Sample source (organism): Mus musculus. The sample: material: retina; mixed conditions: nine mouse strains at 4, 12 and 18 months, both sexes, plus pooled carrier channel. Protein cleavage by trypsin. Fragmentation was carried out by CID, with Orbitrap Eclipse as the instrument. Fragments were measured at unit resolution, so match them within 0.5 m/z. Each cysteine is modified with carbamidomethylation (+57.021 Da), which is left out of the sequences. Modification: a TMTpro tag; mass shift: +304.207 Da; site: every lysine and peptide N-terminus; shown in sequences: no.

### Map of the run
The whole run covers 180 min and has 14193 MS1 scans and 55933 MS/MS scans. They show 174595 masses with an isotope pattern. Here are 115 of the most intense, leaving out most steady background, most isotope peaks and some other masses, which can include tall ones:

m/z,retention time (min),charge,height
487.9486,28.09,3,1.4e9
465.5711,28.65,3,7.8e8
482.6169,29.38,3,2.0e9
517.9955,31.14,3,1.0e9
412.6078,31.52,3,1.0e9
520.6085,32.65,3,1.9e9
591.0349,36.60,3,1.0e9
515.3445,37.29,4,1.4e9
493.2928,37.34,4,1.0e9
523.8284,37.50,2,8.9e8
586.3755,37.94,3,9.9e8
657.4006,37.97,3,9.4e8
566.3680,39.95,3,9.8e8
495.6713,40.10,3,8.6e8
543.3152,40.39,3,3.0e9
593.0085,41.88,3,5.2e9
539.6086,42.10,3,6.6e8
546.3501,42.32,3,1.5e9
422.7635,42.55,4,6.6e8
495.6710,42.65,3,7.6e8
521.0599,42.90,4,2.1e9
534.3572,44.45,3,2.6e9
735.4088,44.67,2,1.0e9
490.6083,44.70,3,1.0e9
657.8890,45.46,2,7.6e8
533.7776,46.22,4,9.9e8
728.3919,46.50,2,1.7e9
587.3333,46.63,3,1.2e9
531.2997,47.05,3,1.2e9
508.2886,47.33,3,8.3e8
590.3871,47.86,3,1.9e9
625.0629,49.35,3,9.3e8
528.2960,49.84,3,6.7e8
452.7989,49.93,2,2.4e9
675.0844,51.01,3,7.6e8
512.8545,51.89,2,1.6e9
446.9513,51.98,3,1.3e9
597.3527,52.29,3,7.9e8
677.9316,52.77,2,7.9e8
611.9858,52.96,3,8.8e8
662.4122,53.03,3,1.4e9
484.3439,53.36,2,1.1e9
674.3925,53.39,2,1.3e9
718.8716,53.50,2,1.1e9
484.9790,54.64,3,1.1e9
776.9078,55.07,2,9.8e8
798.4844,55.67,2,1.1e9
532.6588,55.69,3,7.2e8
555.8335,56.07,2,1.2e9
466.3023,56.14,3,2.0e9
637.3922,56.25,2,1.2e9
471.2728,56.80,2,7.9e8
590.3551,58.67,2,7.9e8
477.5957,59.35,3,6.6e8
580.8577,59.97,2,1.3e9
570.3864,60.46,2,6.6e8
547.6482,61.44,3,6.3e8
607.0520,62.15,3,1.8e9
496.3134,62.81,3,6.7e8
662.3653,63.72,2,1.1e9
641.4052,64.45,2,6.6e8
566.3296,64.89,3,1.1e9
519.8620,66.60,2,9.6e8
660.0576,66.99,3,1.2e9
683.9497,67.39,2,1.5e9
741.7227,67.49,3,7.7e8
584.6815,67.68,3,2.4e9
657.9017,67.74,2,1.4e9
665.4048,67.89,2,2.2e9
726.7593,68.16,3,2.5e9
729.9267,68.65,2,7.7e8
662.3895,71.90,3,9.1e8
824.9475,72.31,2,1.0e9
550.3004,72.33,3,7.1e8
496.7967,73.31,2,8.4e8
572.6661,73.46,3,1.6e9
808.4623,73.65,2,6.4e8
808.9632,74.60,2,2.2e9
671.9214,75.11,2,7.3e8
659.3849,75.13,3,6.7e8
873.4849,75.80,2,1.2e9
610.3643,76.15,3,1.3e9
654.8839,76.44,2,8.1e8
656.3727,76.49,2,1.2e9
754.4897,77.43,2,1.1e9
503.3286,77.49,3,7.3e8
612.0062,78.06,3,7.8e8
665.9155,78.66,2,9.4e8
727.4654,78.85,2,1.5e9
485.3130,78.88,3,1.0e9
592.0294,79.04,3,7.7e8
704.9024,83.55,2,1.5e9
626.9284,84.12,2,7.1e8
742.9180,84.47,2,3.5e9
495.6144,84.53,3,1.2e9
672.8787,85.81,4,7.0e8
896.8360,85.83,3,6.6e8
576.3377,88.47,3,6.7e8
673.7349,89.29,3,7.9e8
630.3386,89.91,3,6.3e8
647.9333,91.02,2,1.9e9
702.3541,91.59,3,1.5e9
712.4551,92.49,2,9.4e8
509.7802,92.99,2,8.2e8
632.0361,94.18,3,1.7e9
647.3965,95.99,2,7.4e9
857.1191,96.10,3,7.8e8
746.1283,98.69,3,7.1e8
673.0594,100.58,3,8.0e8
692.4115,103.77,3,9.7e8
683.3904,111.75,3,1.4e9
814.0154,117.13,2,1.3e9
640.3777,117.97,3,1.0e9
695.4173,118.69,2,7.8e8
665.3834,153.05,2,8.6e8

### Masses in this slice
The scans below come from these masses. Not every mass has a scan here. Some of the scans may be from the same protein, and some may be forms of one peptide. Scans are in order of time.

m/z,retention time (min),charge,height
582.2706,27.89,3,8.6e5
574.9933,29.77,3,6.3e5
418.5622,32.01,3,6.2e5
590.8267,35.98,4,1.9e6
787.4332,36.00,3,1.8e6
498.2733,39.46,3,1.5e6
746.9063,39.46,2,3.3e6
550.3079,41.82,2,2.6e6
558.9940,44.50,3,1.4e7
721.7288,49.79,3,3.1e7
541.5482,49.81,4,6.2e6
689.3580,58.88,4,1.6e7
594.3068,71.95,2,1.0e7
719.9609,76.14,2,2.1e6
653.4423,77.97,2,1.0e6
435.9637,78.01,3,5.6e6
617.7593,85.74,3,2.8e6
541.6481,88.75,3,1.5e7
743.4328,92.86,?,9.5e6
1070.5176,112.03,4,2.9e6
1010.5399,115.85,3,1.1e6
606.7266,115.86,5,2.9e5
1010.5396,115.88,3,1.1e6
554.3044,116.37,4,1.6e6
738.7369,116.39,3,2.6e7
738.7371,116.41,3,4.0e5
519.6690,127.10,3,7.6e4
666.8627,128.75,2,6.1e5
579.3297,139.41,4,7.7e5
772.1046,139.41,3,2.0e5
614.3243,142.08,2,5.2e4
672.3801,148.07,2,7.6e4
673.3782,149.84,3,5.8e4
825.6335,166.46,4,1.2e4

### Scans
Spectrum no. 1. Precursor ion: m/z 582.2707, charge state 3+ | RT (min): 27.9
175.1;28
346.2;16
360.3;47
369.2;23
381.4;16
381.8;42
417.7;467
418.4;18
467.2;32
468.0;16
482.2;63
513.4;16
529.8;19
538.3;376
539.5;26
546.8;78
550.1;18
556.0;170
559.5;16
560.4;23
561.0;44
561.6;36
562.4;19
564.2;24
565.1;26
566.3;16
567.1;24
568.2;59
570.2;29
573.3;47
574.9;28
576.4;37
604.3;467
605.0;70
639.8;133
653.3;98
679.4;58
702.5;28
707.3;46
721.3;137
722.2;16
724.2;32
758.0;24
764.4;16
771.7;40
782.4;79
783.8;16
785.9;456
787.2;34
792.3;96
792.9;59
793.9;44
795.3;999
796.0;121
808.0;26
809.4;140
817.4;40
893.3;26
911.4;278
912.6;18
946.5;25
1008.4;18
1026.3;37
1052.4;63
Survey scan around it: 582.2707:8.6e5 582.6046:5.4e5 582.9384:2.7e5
Assigned peaks: y1 = 175.1 | b3++ = 360.3 | b4++ = 417.7 | y3 = 467.2 | b5++ = 482.2 | y4 = 538.3 | y4 isotope = 539.5 | b6++ = 546.8 | b7++ = 604.3 | b8++ = 639.8 | y5 = 653.3 | b3-NH3 = 702.5 | b9++ = 721.3 | y6 = 782.4 | b10++ = 785.9 | b4-NH3 = 817.4 | y7 = 911.4 | y7 isotope = 912.6 | y8 = 1026.3
Candidate: REEDEEDAYER [confident]

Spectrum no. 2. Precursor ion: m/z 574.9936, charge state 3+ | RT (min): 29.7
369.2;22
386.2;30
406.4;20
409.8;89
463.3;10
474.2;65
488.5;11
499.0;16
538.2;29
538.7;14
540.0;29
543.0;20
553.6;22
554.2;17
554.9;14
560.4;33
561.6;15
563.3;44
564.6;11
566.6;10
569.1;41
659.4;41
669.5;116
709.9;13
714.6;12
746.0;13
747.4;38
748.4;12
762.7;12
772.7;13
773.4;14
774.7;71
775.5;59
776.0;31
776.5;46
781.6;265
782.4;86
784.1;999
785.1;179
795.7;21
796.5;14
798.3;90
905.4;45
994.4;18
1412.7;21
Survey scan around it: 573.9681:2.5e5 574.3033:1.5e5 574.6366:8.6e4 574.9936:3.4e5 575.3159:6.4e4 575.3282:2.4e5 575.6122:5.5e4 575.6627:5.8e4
Assigned peaks: y3-NH3 = 369.2 | y3 = 386.2 | b1 = 406.4 | y4++ = 409.8 | y5++ = 474.2 | b3 = 560.4 | parent-H2O+++ = 569.1 | y9++ = 659.4 | b7++ = 669.5 | b6 = 905.4
Candidate: TGPSEEKPNR [confident]

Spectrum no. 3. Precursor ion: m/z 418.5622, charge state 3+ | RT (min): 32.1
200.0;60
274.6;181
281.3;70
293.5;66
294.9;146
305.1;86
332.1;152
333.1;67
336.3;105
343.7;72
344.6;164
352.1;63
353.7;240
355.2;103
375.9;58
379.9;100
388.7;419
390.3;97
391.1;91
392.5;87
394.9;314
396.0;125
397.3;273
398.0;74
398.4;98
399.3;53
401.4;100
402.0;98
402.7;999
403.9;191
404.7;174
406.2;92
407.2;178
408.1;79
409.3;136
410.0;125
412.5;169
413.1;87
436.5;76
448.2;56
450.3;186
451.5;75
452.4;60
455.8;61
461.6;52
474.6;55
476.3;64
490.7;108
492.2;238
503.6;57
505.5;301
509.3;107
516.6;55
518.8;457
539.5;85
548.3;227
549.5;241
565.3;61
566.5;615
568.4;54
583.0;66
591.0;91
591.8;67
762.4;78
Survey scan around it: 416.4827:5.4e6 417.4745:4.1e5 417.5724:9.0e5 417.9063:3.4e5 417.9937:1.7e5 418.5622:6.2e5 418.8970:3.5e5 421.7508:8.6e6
Assigned peaks: b4++ = 332.1 | y6++ = 344.6 | y3 = 355.2 | y8++ = 402.0 | b6++ = 450.3 | y4 = 492.2 | b2 = 509.3 | b7++ = 518.8 | b3-H2O = 548.3 | b3 = 566.5 | b8++ = 583.0 | b5 = 762.4
Candidate: FGGPVHHQA [confident]

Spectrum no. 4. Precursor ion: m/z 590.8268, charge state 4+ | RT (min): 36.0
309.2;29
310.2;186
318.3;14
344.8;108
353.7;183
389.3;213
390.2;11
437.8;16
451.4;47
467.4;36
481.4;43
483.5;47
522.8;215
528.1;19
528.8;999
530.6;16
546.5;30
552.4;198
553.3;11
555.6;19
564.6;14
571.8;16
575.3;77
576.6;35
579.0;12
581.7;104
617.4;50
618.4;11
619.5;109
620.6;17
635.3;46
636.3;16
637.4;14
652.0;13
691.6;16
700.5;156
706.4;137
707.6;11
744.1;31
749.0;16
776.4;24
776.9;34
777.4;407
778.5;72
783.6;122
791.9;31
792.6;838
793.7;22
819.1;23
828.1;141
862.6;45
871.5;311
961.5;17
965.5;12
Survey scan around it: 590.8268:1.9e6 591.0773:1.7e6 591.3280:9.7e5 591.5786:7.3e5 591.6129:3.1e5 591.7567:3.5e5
Assigned peaks: y3++ = 310.2 | y4++ or b4++ = 353.7 | y5++ or b5++ = 389.3 | y1 = 451.4 | y13+++ = 528.8 | y14+++ = 552.4 | b3-H2O = 617.4 | b3-H2O isotope = 618.4 | y3 = 619.5 | y3 isotope = 620.6 | b3 = 635.3 | b3 isotope = 636.3 | y11++ = 700.5 | y4 or b4 = 706.4 | y12++ = 744.1 | b5 or y5 = 777.4 | b13-H2O++ or y13-H2O++ = 783.6 | b13++ or y13++ = 792.6 | y14++ or b14++ = 828.1 | b15-H2O++ = 862.6 | b15++ = 871.5
Candidate: ENSAAPSPGRPQSASPAK [confident]

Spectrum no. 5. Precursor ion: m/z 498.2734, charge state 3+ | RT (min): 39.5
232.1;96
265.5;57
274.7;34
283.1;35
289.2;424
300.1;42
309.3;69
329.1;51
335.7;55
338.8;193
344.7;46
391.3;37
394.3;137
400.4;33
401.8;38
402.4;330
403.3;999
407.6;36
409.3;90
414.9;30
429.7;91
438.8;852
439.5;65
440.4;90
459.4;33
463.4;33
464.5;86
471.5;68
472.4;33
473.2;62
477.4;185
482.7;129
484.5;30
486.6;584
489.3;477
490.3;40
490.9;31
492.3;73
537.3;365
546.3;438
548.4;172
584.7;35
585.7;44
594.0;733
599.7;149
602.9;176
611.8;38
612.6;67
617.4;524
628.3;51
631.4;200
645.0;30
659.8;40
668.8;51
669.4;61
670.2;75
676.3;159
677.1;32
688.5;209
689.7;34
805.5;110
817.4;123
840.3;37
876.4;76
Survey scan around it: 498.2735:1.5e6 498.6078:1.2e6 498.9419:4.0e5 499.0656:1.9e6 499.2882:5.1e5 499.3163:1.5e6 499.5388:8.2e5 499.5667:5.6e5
Assigned peaks: y2 = 232.1 | y3 = 289.2 | y6++ = 309.3 | b4++ = 338.8 | y4 = 402.4 | b5++ = 403.3 | y8++ = 409.3 | b6++ = 438.8 | b2 = 477.4 | y5 = 489.3 | y5 isotope = 490.3 | b8-H2O++ = 537.3 | b8++ = 546.3 | b3 = 548.4 | b9-H2O++ = 594.0 | b9++ = 602.9 | y6 = 617.4 | b10++ = 631.4 | b4 = 676.3 | b4 isotope = 677.1 | y7 = 688.5 | b5 = 805.5 | y8 = 817.4
Candidate: ATAQEAQSLGGR [confident]

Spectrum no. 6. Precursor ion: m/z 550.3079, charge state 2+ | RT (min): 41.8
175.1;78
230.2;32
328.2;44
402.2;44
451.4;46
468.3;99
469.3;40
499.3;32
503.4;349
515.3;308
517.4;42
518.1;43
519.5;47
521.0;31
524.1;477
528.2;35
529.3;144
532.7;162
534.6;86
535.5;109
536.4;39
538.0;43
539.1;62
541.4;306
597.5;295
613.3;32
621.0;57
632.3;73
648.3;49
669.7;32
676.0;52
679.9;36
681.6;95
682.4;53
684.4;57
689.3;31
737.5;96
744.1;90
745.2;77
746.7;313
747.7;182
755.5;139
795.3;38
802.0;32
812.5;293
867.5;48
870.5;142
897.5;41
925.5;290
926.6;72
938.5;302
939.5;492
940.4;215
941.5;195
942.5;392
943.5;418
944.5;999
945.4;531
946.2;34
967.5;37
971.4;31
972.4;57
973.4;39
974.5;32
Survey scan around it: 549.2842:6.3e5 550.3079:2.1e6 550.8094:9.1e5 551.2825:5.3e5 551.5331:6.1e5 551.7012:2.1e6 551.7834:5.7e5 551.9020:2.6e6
Assigned peaks: y1 = 175.1 | b1 = 468.3 | b1 isotope = 469.3 | y5 = 503.4 | parent-H2O++ = 541.4 | b2 = 597.5 | y6 = 632.3 | b3 = 684.4 | b4-H2O = 737.5 | b4 = 755.5 | b5 = 812.5 | b6 = 925.5 | b6 isotope = 926.6
Candidate: YESAGLR [confident]

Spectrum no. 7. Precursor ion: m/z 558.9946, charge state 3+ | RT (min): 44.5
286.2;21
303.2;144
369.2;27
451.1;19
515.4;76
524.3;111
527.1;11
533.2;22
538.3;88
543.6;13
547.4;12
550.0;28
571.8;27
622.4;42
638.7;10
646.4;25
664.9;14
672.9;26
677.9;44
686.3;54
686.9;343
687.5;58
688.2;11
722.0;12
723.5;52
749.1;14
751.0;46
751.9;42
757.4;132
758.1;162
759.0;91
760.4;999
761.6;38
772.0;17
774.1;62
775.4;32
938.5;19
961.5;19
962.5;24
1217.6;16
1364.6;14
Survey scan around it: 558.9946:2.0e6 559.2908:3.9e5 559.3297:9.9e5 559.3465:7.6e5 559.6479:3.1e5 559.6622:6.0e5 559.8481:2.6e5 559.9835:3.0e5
Assigned peaks: y2-NH3 = 286.2 | y2 = 303.2 | b1++ = 369.2 | y4 = 533.2 | b4++ = 571.8 | b5++ = 622.4 | y5 = 646.4 | b6-H2O++ = 677.9 | b6++ = 686.9 | b7++ = 751.0 | y6-H2O = 757.4 | y6 = 775.4 | y7 = 938.5
Candidate: KYEITEQR [confident]

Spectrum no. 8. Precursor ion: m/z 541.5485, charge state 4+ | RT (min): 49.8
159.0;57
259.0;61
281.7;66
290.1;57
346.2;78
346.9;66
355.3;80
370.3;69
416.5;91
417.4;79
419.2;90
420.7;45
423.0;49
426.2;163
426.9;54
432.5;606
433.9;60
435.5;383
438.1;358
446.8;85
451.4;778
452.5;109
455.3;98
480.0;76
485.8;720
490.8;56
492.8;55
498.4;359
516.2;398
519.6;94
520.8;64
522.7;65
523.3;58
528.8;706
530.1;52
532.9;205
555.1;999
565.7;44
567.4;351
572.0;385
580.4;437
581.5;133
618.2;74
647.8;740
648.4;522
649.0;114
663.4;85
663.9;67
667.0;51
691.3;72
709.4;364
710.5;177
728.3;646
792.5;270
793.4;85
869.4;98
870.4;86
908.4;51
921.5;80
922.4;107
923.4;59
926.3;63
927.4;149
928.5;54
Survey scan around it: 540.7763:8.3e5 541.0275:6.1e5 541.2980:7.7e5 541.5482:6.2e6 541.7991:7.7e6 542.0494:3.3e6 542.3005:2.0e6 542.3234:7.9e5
Assigned peaks: imm(W) = 159.0 | y3++ = 355.3 | y4-H2O++ = 426.2 | b2++ = 433.9 | y4++ = 435.5 | y1 = 451.4 | y1 isotope = 452.5 | b4++ = 555.1 | y2 = 580.4 | y2 isotope = 581.5 | b5++ = 647.8 | y3-H2O = 691.3 | y3 = 709.4 | y3 isotope = 710.5 | b6++ = 728.3 | b7++ = 792.5 | y4 = 869.4
Candidate: KENQWCEEK [confident]

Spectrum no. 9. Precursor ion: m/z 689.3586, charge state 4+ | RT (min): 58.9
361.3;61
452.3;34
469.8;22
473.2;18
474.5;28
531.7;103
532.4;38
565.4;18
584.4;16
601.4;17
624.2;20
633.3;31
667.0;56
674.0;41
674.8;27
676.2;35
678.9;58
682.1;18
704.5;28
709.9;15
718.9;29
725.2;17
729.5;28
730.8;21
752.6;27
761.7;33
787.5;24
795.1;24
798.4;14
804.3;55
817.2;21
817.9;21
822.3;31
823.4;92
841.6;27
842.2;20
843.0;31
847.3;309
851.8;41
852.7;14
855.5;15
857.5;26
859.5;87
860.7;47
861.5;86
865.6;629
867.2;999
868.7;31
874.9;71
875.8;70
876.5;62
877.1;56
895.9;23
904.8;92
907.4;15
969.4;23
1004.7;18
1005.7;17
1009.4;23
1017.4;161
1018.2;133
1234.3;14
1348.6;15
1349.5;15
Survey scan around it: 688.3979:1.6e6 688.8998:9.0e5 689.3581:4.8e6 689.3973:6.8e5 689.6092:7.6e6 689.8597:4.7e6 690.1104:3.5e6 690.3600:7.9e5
Assigned peaks: b3++ = 361.3 | b1 = 452.3 | b5++ = 474.5 | b6++ = 531.7 | y6 = 729.5 | b10++ = 752.6 | b18+++ = 823.4 | y14++ = 847.3 | y7 = 857.5 | b12-H2O++ = 867.2 | y15++ = 904.8 | y17++ = 1017.4 | y11 = 1348.6 | y11 isotope = 1349.5
Candidate: FLRPEDSTRPSCFQQQQGLR [confident]

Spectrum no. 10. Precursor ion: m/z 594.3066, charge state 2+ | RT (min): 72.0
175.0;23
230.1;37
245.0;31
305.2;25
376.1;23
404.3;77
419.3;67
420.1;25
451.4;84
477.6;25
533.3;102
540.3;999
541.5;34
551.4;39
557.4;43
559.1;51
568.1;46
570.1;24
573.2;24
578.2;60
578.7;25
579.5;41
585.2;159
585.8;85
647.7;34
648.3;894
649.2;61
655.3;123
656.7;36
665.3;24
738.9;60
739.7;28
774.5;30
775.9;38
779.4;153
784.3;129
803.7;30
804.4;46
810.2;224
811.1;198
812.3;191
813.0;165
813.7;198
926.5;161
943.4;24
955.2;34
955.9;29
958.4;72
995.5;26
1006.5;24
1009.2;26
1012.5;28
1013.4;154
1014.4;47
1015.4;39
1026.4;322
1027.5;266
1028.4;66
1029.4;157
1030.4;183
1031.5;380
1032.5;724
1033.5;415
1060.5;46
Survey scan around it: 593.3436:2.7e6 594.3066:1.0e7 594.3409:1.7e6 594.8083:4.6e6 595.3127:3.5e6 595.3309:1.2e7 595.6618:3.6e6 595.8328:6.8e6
Assigned peaks: y1 = 175.0 | b1 = 404.3 | b2 = 533.3 | y4 = 540.3 | y4 isotope = 541.5 | parent-H2O++ = 585.2 | b3 = 648.3 | b3 isotope = 649.2 | y5 = 655.3 | b4 = 779.4 | y6 = 784.3 | b5 = 926.5 | b6-H2O = 995.5 | b6 = 1013.4 | b6 isotope = 1014.4
Candidate: VEDMFSR [confident]

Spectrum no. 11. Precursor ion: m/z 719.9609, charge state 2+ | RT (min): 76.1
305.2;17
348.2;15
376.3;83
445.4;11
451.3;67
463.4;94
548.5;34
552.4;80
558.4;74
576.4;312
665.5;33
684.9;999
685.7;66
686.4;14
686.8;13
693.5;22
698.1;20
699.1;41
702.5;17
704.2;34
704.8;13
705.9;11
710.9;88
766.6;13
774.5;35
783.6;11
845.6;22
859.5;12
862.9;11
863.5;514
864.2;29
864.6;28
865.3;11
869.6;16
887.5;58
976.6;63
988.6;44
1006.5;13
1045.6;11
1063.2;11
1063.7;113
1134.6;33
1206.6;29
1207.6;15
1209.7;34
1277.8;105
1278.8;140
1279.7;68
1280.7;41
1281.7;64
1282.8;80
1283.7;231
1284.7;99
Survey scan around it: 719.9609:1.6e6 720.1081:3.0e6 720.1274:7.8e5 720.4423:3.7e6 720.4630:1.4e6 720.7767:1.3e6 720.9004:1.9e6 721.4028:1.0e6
Assigned peaks: a1 = 348.2 | b1 = 376.3 | y1 = 451.3 | b2 = 463.4 | a3 = 548.5 | y2 = 552.4 | b3-H2O = 558.4 | b3 = 576.4 | y3 = 665.5 | parent-H2O++ = 710.9 | b5 = 774.5 | y5-H2O = 845.6 | y5 = 863.5 | b6 = 887.5 | y6 = 976.6 | b7 = 988.6 | y7 = 1063.7
Candidate: ASLPTLTK [confident]

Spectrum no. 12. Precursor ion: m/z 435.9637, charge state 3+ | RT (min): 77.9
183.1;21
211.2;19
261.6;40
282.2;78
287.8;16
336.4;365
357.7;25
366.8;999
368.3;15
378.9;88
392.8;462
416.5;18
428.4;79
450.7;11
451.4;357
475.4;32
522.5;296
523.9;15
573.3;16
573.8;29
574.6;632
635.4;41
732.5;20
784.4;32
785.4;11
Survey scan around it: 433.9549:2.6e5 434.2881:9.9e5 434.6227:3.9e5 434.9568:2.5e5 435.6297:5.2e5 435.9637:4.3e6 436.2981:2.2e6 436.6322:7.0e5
Assigned peaks: y2++ = 261.6 | b4++ = 336.4 | y4++ = 366.8 | b5++ = 392.8 | b6++ = 428.4 | y1 = 451.4 | b2 = 475.4 | y2 = 522.5 | b3 = 574.6 | y3 = 635.4 | y4 = 732.5 | b5 = 784.4 | b5 isotope = 785.4
Candidate: GIVPLAK [confident]

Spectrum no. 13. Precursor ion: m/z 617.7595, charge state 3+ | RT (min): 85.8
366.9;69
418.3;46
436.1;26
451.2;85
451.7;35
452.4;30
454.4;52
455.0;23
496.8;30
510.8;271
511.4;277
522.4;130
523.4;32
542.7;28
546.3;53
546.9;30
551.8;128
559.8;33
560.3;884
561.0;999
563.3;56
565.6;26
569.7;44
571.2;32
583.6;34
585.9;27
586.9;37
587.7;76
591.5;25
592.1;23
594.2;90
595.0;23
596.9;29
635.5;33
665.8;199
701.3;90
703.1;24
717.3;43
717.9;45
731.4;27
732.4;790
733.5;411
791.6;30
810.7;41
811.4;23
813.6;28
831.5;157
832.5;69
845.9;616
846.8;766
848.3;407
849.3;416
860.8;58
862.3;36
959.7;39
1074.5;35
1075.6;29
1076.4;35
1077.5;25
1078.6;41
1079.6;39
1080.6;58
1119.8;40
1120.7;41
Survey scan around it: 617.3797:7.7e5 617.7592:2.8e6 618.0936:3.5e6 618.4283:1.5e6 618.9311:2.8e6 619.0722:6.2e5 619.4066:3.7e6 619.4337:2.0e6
Compared with scan 12, this peptide measures about 545.39 Da heavier. The peaks in common include that scan's y1, y2, y3, y4 and y4++. Shifted by that mass, divided by the ion's charge: that scan's b3 to 1119.8 (b5 here), b5++ to 665.8 (b7++ here), b6++ to 701.3 (b8++ here).
Assigned peaks: y4++ = 366.9 | b1 = 418.3 | y1 = 451.2 | b4++ = 510.8 | y2 = 522.4 | y2 isotope = 523.4 | b5-H2O++ or b5-NH3++ = 551.8 | b5++ = 560.3 | y3 = 635.5 | b7++ = 665.8 | b8++ = 701.3 | y4 = 732.4 | y4 isotope = 733.5 | y5 = 831.5 | b5 = 1119.8
Candidate: LKGIVPLAK [confident]

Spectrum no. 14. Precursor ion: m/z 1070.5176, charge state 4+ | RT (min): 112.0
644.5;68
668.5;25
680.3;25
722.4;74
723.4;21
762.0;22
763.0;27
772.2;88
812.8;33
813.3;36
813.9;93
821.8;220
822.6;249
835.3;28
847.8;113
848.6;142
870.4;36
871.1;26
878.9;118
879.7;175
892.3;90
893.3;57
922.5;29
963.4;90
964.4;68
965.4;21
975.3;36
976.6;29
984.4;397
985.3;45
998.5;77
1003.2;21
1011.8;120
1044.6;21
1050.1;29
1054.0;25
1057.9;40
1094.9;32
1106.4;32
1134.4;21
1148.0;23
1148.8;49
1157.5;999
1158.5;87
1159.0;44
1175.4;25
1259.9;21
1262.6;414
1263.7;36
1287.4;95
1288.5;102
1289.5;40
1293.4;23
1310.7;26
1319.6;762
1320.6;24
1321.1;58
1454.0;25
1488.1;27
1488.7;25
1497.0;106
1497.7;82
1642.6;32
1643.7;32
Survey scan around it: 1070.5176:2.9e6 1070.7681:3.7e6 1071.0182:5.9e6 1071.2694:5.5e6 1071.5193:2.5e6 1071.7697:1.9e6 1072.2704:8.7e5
Assigned peaks: y6 = 722.4 | y6 isotope = 723.4 | y17++ = 821.8 | y7 = 835.3 | b13++ = 847.8 | y18++ = 878.9 | y8 = 892.3 | y8 isotope = 893.3 | y9 = 963.4 | y9 isotope = 964.4 | y20++ = 984.4 | b16++ = 1011.8 | b18++ = 1157.5 | b20++ = 1262.6 | y13 = 1287.4 | b21++ = 1319.6 | b25++ = 1497.0 | y17 = 1642.6 | y17 isotope = 1643.7
Candidate: GLVPLHWADDDGNPTEQYPLNPNGSPGGIAGICSQDGR [probable]

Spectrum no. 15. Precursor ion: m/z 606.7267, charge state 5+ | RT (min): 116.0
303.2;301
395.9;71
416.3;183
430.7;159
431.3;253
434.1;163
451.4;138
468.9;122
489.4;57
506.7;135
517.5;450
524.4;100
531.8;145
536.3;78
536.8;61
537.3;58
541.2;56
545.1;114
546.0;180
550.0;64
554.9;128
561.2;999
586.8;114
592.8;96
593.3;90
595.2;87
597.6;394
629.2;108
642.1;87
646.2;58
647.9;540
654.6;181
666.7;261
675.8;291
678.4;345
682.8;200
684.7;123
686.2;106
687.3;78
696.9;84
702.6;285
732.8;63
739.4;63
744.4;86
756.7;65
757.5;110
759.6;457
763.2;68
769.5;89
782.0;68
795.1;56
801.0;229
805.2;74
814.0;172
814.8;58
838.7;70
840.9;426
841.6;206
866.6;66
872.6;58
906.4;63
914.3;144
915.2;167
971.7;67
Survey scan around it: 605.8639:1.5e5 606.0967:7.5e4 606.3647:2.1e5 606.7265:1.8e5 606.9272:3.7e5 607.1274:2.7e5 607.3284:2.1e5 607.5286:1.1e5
Assigned peaks: y3 = 303.2 | y4 = 416.3 | b2++ or b1 = 434.1 | b5++ = 597.6 | y14++ = 675.8 | b7++ = 702.6 | y8 = 744.4 | b8++ = 759.6 | y16++ = 814.0 | a2 = 838.7 | b9++ = 840.9 | b2 = 866.6
Candidate: EKPDDPLNYFIGGCAGGLTLGAR [confident]

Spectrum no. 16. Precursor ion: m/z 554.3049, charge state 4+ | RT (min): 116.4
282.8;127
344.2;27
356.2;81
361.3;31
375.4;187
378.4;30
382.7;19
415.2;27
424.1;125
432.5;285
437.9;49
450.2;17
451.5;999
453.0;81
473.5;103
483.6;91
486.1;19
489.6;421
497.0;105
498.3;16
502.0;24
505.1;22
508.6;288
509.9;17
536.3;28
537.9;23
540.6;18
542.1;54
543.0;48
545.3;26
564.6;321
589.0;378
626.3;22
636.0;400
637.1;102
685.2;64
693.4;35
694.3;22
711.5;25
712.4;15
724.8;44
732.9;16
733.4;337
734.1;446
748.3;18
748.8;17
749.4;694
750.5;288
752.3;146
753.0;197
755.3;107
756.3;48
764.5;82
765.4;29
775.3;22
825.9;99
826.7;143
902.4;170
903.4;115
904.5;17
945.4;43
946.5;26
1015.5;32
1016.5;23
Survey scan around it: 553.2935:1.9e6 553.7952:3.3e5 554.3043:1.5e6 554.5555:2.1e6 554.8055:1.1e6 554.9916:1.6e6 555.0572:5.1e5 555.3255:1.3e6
Assigned peaks: y2++ = 282.8 | y3++ = 356.2 | b4++ = 375.4 | a1 = 378.4 | b5++ = 424.1 | y1 = 451.5 | b6++ = 473.5 | y2 = 564.6 | y8++ = 685.2 | y3 = 711.5 | y3 isotope = 712.4 | y9++ = 733.4 | b4 = 749.4 | b4 isotope = 750.5 | b11++ = 825.9 | b6 = 945.4 | b6 isotope = 946.5
Candidate: TDDIPVWDQEFLK [confident]

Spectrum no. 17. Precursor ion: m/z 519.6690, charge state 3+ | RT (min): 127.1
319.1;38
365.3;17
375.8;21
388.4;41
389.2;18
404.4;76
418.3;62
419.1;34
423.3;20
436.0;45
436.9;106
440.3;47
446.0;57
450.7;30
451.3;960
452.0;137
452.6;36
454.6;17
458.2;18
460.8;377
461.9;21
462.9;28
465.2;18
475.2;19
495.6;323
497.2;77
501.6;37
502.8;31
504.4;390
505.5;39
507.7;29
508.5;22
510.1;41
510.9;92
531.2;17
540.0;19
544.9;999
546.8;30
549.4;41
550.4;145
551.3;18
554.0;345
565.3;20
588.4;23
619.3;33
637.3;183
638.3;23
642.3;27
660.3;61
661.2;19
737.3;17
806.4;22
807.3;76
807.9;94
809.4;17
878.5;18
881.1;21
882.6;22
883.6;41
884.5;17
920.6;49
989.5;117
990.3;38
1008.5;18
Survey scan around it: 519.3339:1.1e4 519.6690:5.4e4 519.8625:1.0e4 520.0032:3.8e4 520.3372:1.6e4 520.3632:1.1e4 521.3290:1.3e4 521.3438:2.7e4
Assigned peaks: y4++ = 375.8 | b4++ = 404.4 | b1 = 418.3 | y1 = 451.3 | b5-H2O++ = 452.0 | b5++ = 460.8 | b6-H2O++ = 495.6 | b6++ = 504.4 | b7-H2O++ = 544.9 | y2 = 550.4 | y2 isotope = 551.3 | b7++ = 554.0 | y3 = 637.3 | y3 isotope = 638.3 | b3 = 660.3 | b3 isotope = 661.2 | b5 = 920.6 | b6-H2O = 989.5 | b6-H2O isotope = 990.3
Candidate: LLEFLSVK [confident]

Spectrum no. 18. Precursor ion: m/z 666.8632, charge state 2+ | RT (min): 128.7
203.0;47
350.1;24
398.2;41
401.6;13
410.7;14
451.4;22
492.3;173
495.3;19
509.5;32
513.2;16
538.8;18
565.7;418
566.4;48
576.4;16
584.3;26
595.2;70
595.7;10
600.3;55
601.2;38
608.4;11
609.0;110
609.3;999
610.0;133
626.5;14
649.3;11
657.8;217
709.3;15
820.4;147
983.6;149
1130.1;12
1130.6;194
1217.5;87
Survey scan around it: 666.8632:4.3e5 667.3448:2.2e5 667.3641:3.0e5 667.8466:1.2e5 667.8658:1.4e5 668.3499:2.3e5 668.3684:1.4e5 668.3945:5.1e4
Assigned peaks: y2 = 203.0 | y3 = 350.1 | b2-NH3 or b6++ = 492.3 | parent-H2O++ = 657.8 | b5 = 820.4 | b6 = 983.6 | b7 = 1130.6 | b8 = 1217.5
Candidate: GFPTIYFSP [confident]

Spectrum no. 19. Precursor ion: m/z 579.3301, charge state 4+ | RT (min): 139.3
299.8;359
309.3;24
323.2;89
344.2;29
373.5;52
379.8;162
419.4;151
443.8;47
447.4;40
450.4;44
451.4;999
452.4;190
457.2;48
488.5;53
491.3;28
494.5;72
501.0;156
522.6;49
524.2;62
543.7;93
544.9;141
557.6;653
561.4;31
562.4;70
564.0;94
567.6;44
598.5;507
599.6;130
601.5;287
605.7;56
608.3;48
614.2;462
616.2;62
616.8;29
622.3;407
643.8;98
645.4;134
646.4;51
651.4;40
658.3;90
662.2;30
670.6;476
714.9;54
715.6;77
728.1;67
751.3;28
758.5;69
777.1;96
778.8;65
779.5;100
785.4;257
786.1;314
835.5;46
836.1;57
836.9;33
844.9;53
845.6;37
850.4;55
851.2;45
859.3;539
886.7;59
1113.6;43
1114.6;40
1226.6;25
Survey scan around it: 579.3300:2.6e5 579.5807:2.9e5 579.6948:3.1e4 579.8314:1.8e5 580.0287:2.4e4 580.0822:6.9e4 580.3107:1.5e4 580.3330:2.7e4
Assigned peaks: y2++ = 299.8 | b3++ = 323.2 | y3++ = 373.5 | b4++ = 379.8 | b1 = 419.4 | y1 = 451.4 | y1 isotope = 452.4 | b6++ = 501.0 | y6++ = 544.9 | b7++ = 557.6 | y2 = 598.5 | y2 isotope = 599.6 | y7++ = 601.5 | b8++ = 614.2 | b3 = 645.4 | b3 isotope = 646.4 | y8++ = 658.3 | b9++ = 670.6 | y9++ = 714.9 | b10++ = 728.1 | b4 = 758.5 | b11++ = 785.4 | y11++ = 835.5 | b12++ = 859.3 | b5 = 886.7 | b7 = 1113.6 | b8 = 1226.6
Candidate: NPELQNLLLDDFFK [confident]

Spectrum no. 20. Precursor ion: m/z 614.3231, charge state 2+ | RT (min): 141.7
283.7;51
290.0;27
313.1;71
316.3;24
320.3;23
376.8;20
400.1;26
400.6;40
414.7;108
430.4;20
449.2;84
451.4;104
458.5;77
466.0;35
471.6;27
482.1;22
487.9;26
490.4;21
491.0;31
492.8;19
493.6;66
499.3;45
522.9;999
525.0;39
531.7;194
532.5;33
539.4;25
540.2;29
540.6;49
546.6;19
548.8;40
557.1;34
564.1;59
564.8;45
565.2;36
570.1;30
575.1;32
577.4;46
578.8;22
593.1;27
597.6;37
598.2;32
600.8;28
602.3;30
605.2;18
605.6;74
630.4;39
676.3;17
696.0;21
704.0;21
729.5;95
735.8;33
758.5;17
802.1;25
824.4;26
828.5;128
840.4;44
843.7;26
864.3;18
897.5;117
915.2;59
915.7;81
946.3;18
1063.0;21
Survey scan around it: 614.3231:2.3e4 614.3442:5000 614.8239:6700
Assigned peaks: y4 = 499.3 | b4 = 729.5 | b5 = 828.5 | b6-H2O = 897.5 | b6 = 915.7
Candidate: GYGFVSFF [confident]

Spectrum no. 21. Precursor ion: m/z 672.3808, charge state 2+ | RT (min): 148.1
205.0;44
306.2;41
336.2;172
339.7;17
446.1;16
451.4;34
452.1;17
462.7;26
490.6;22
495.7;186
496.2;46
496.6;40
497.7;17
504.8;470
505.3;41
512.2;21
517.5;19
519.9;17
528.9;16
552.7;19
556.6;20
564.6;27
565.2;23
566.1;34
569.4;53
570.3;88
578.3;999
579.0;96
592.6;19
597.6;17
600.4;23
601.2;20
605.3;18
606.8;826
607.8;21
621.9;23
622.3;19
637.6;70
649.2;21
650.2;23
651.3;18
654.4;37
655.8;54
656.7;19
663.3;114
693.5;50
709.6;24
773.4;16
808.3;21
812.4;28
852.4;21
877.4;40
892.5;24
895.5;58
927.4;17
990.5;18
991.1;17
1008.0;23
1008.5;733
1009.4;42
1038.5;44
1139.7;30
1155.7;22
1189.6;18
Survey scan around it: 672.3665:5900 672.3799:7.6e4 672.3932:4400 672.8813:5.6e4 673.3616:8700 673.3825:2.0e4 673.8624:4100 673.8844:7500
Assigned peaks: y3 = 336.2 | b2 = 565.2 | parent-H2O++ = 663.3 | b3 = 693.5 | b4 = 808.3 | b5-H2O = 877.4 | y8 = 892.5 | b5 = 895.5 | b6 = 1008.5 | b6 isotope = 1009.4 | b7 = 1155.7
Candidate: FIQDSIFGL [confident]

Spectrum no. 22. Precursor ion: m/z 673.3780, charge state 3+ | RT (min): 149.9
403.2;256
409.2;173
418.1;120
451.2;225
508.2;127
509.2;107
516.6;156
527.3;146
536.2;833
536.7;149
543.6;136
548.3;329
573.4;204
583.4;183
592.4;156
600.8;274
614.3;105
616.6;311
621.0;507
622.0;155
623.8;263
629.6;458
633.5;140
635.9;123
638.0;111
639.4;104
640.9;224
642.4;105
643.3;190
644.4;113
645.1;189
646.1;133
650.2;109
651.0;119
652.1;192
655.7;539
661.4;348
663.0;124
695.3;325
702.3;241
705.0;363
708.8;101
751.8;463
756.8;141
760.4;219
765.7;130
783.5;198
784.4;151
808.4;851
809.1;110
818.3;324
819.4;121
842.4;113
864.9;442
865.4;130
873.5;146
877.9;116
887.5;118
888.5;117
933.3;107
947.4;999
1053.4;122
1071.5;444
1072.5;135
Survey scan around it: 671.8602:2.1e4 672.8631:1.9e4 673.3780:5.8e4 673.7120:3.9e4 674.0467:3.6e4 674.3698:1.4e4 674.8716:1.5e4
Assigned peaks: y3 = 403.2 | y9++ = 536.2 | b8++ = 573.4 | y10++ = 600.8 | b9-H2O++ = 621.0 | b9++ or y5 = 629.6 | b10++ = 695.3 | b11++ = 751.8 | y6 = 760.4 | b12++ = 808.4 | b5 = 818.3 | b5 isotope = 819.4 | b13++ = 864.9 | y7 = 873.5 | b6 = 947.4 | y9 = 1071.5 | y9 isotope = 1072.5
Candidate: LGDDLEPTLMLLLDR [confident]

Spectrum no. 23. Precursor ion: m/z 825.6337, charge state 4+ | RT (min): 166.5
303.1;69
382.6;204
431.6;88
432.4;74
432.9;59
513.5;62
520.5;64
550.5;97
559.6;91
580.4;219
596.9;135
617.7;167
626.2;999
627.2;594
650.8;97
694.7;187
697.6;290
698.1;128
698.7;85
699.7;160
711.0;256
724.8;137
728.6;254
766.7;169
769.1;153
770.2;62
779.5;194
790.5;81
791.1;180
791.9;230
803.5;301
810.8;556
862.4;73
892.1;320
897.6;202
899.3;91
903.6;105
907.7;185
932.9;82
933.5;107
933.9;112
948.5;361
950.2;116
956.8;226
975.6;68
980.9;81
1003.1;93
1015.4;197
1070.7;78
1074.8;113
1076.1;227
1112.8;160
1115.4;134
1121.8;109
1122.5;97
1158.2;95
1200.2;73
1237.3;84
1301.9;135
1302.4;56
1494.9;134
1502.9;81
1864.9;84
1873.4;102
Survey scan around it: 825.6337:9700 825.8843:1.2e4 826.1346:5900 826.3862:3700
Assigned peaks: no ion series assigned
Candidate: unassigned

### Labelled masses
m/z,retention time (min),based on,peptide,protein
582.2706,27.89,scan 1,REEDEEDAYER,Rbm25
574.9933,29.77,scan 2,TGPSEEKPNR,Rbm6
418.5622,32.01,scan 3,FGGPVHHQA,Elavl1
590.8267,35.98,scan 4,ENSAAPSPGRPQSASPAK,Palm
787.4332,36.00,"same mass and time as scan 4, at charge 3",ENSAAPSPGRPQSASPAK,Palm
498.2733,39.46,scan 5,ATAQEAQSLGGR,Dhrs1
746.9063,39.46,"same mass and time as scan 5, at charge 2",ATAQEAQSLGGR,Dhrs1
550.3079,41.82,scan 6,YESAGLR,Pfas
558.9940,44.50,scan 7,KYEITEQR,Rpl6
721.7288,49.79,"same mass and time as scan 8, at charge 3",KENQWCEEK,Skp1
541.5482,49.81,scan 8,KENQWCEEK,Skp1
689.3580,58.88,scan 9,FLRPEDSTRPSCFQQQQGLR,Pfas
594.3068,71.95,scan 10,VEDMFSR,Elavl1
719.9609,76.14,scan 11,ASLPTLTK,Phc2
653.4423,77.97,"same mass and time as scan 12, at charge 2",GIVPLAK,Pdia3
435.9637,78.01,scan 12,GIVPLAK,Pdia3
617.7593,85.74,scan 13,LKGIVPLAK,Pdia3
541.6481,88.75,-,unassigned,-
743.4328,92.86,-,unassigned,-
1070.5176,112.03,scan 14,GLVPLHWADDDGNPTEQYPLNPNGSPGGIAGICSQDGR,Pfas
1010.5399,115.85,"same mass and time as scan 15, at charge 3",EKPDDPLNYFIGGCAGGLTLGAR,Ndufa11
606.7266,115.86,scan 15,EKPDDPLNYFIGGCAGGLTLGAR,Ndufa11
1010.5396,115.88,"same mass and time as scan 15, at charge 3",EKPDDPLNYFIGGCAGGLTLGAR,Ndufa11
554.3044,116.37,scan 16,TDDIPVWDQEFLK,Skp1
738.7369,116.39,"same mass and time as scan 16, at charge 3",TDDIPVWDQEFLK,Skp1
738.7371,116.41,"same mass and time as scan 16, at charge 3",TDDIPVWDQEFLK,Skp1
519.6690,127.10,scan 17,LLEFLSVK,Eif3e
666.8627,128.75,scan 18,GFPTIYFSP,Pdia3
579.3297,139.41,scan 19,NPELQNLLLDDFFK,Pgd
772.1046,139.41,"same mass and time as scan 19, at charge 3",NPELQNLLLDDFFK,Pgd
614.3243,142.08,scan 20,GYGFVSFF,Tia1
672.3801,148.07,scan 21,FIQDSIFGL,Pdia3
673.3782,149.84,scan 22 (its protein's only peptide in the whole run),LGDDLEPTLMLLLDR,Cand2 (rests on one peptide)
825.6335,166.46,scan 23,unassigned,-

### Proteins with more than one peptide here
- Scans 3 and 10: 2 peptides of ELAV-like protein 1 (Elavl1, P70372). These scans cover residues 122-128 and 207-215 of its 326 residues.
- Scans 6, 9 and 14: 3 peptides of Phosphoribosylformylglycinamidine synthase (Pfas, Q5SUR0). These scans cover residues 283-302, 967-973 and 1252-1289 of its 1337 residues.
- Scans 8 and 16: 2 peptides of S-phase kinase-associated protein 1 (Skp1, Q9WTX5). These scans cover residues 82-94 and 155-163 of its 163 residues.
- Scans 12, 13, 18 and 21: 4 peptides of Protein disulfide-isomerase A3 (Pdia3, P27773). These scans cover residues 74-82, 235-243 and 449-457 of its 505 residues.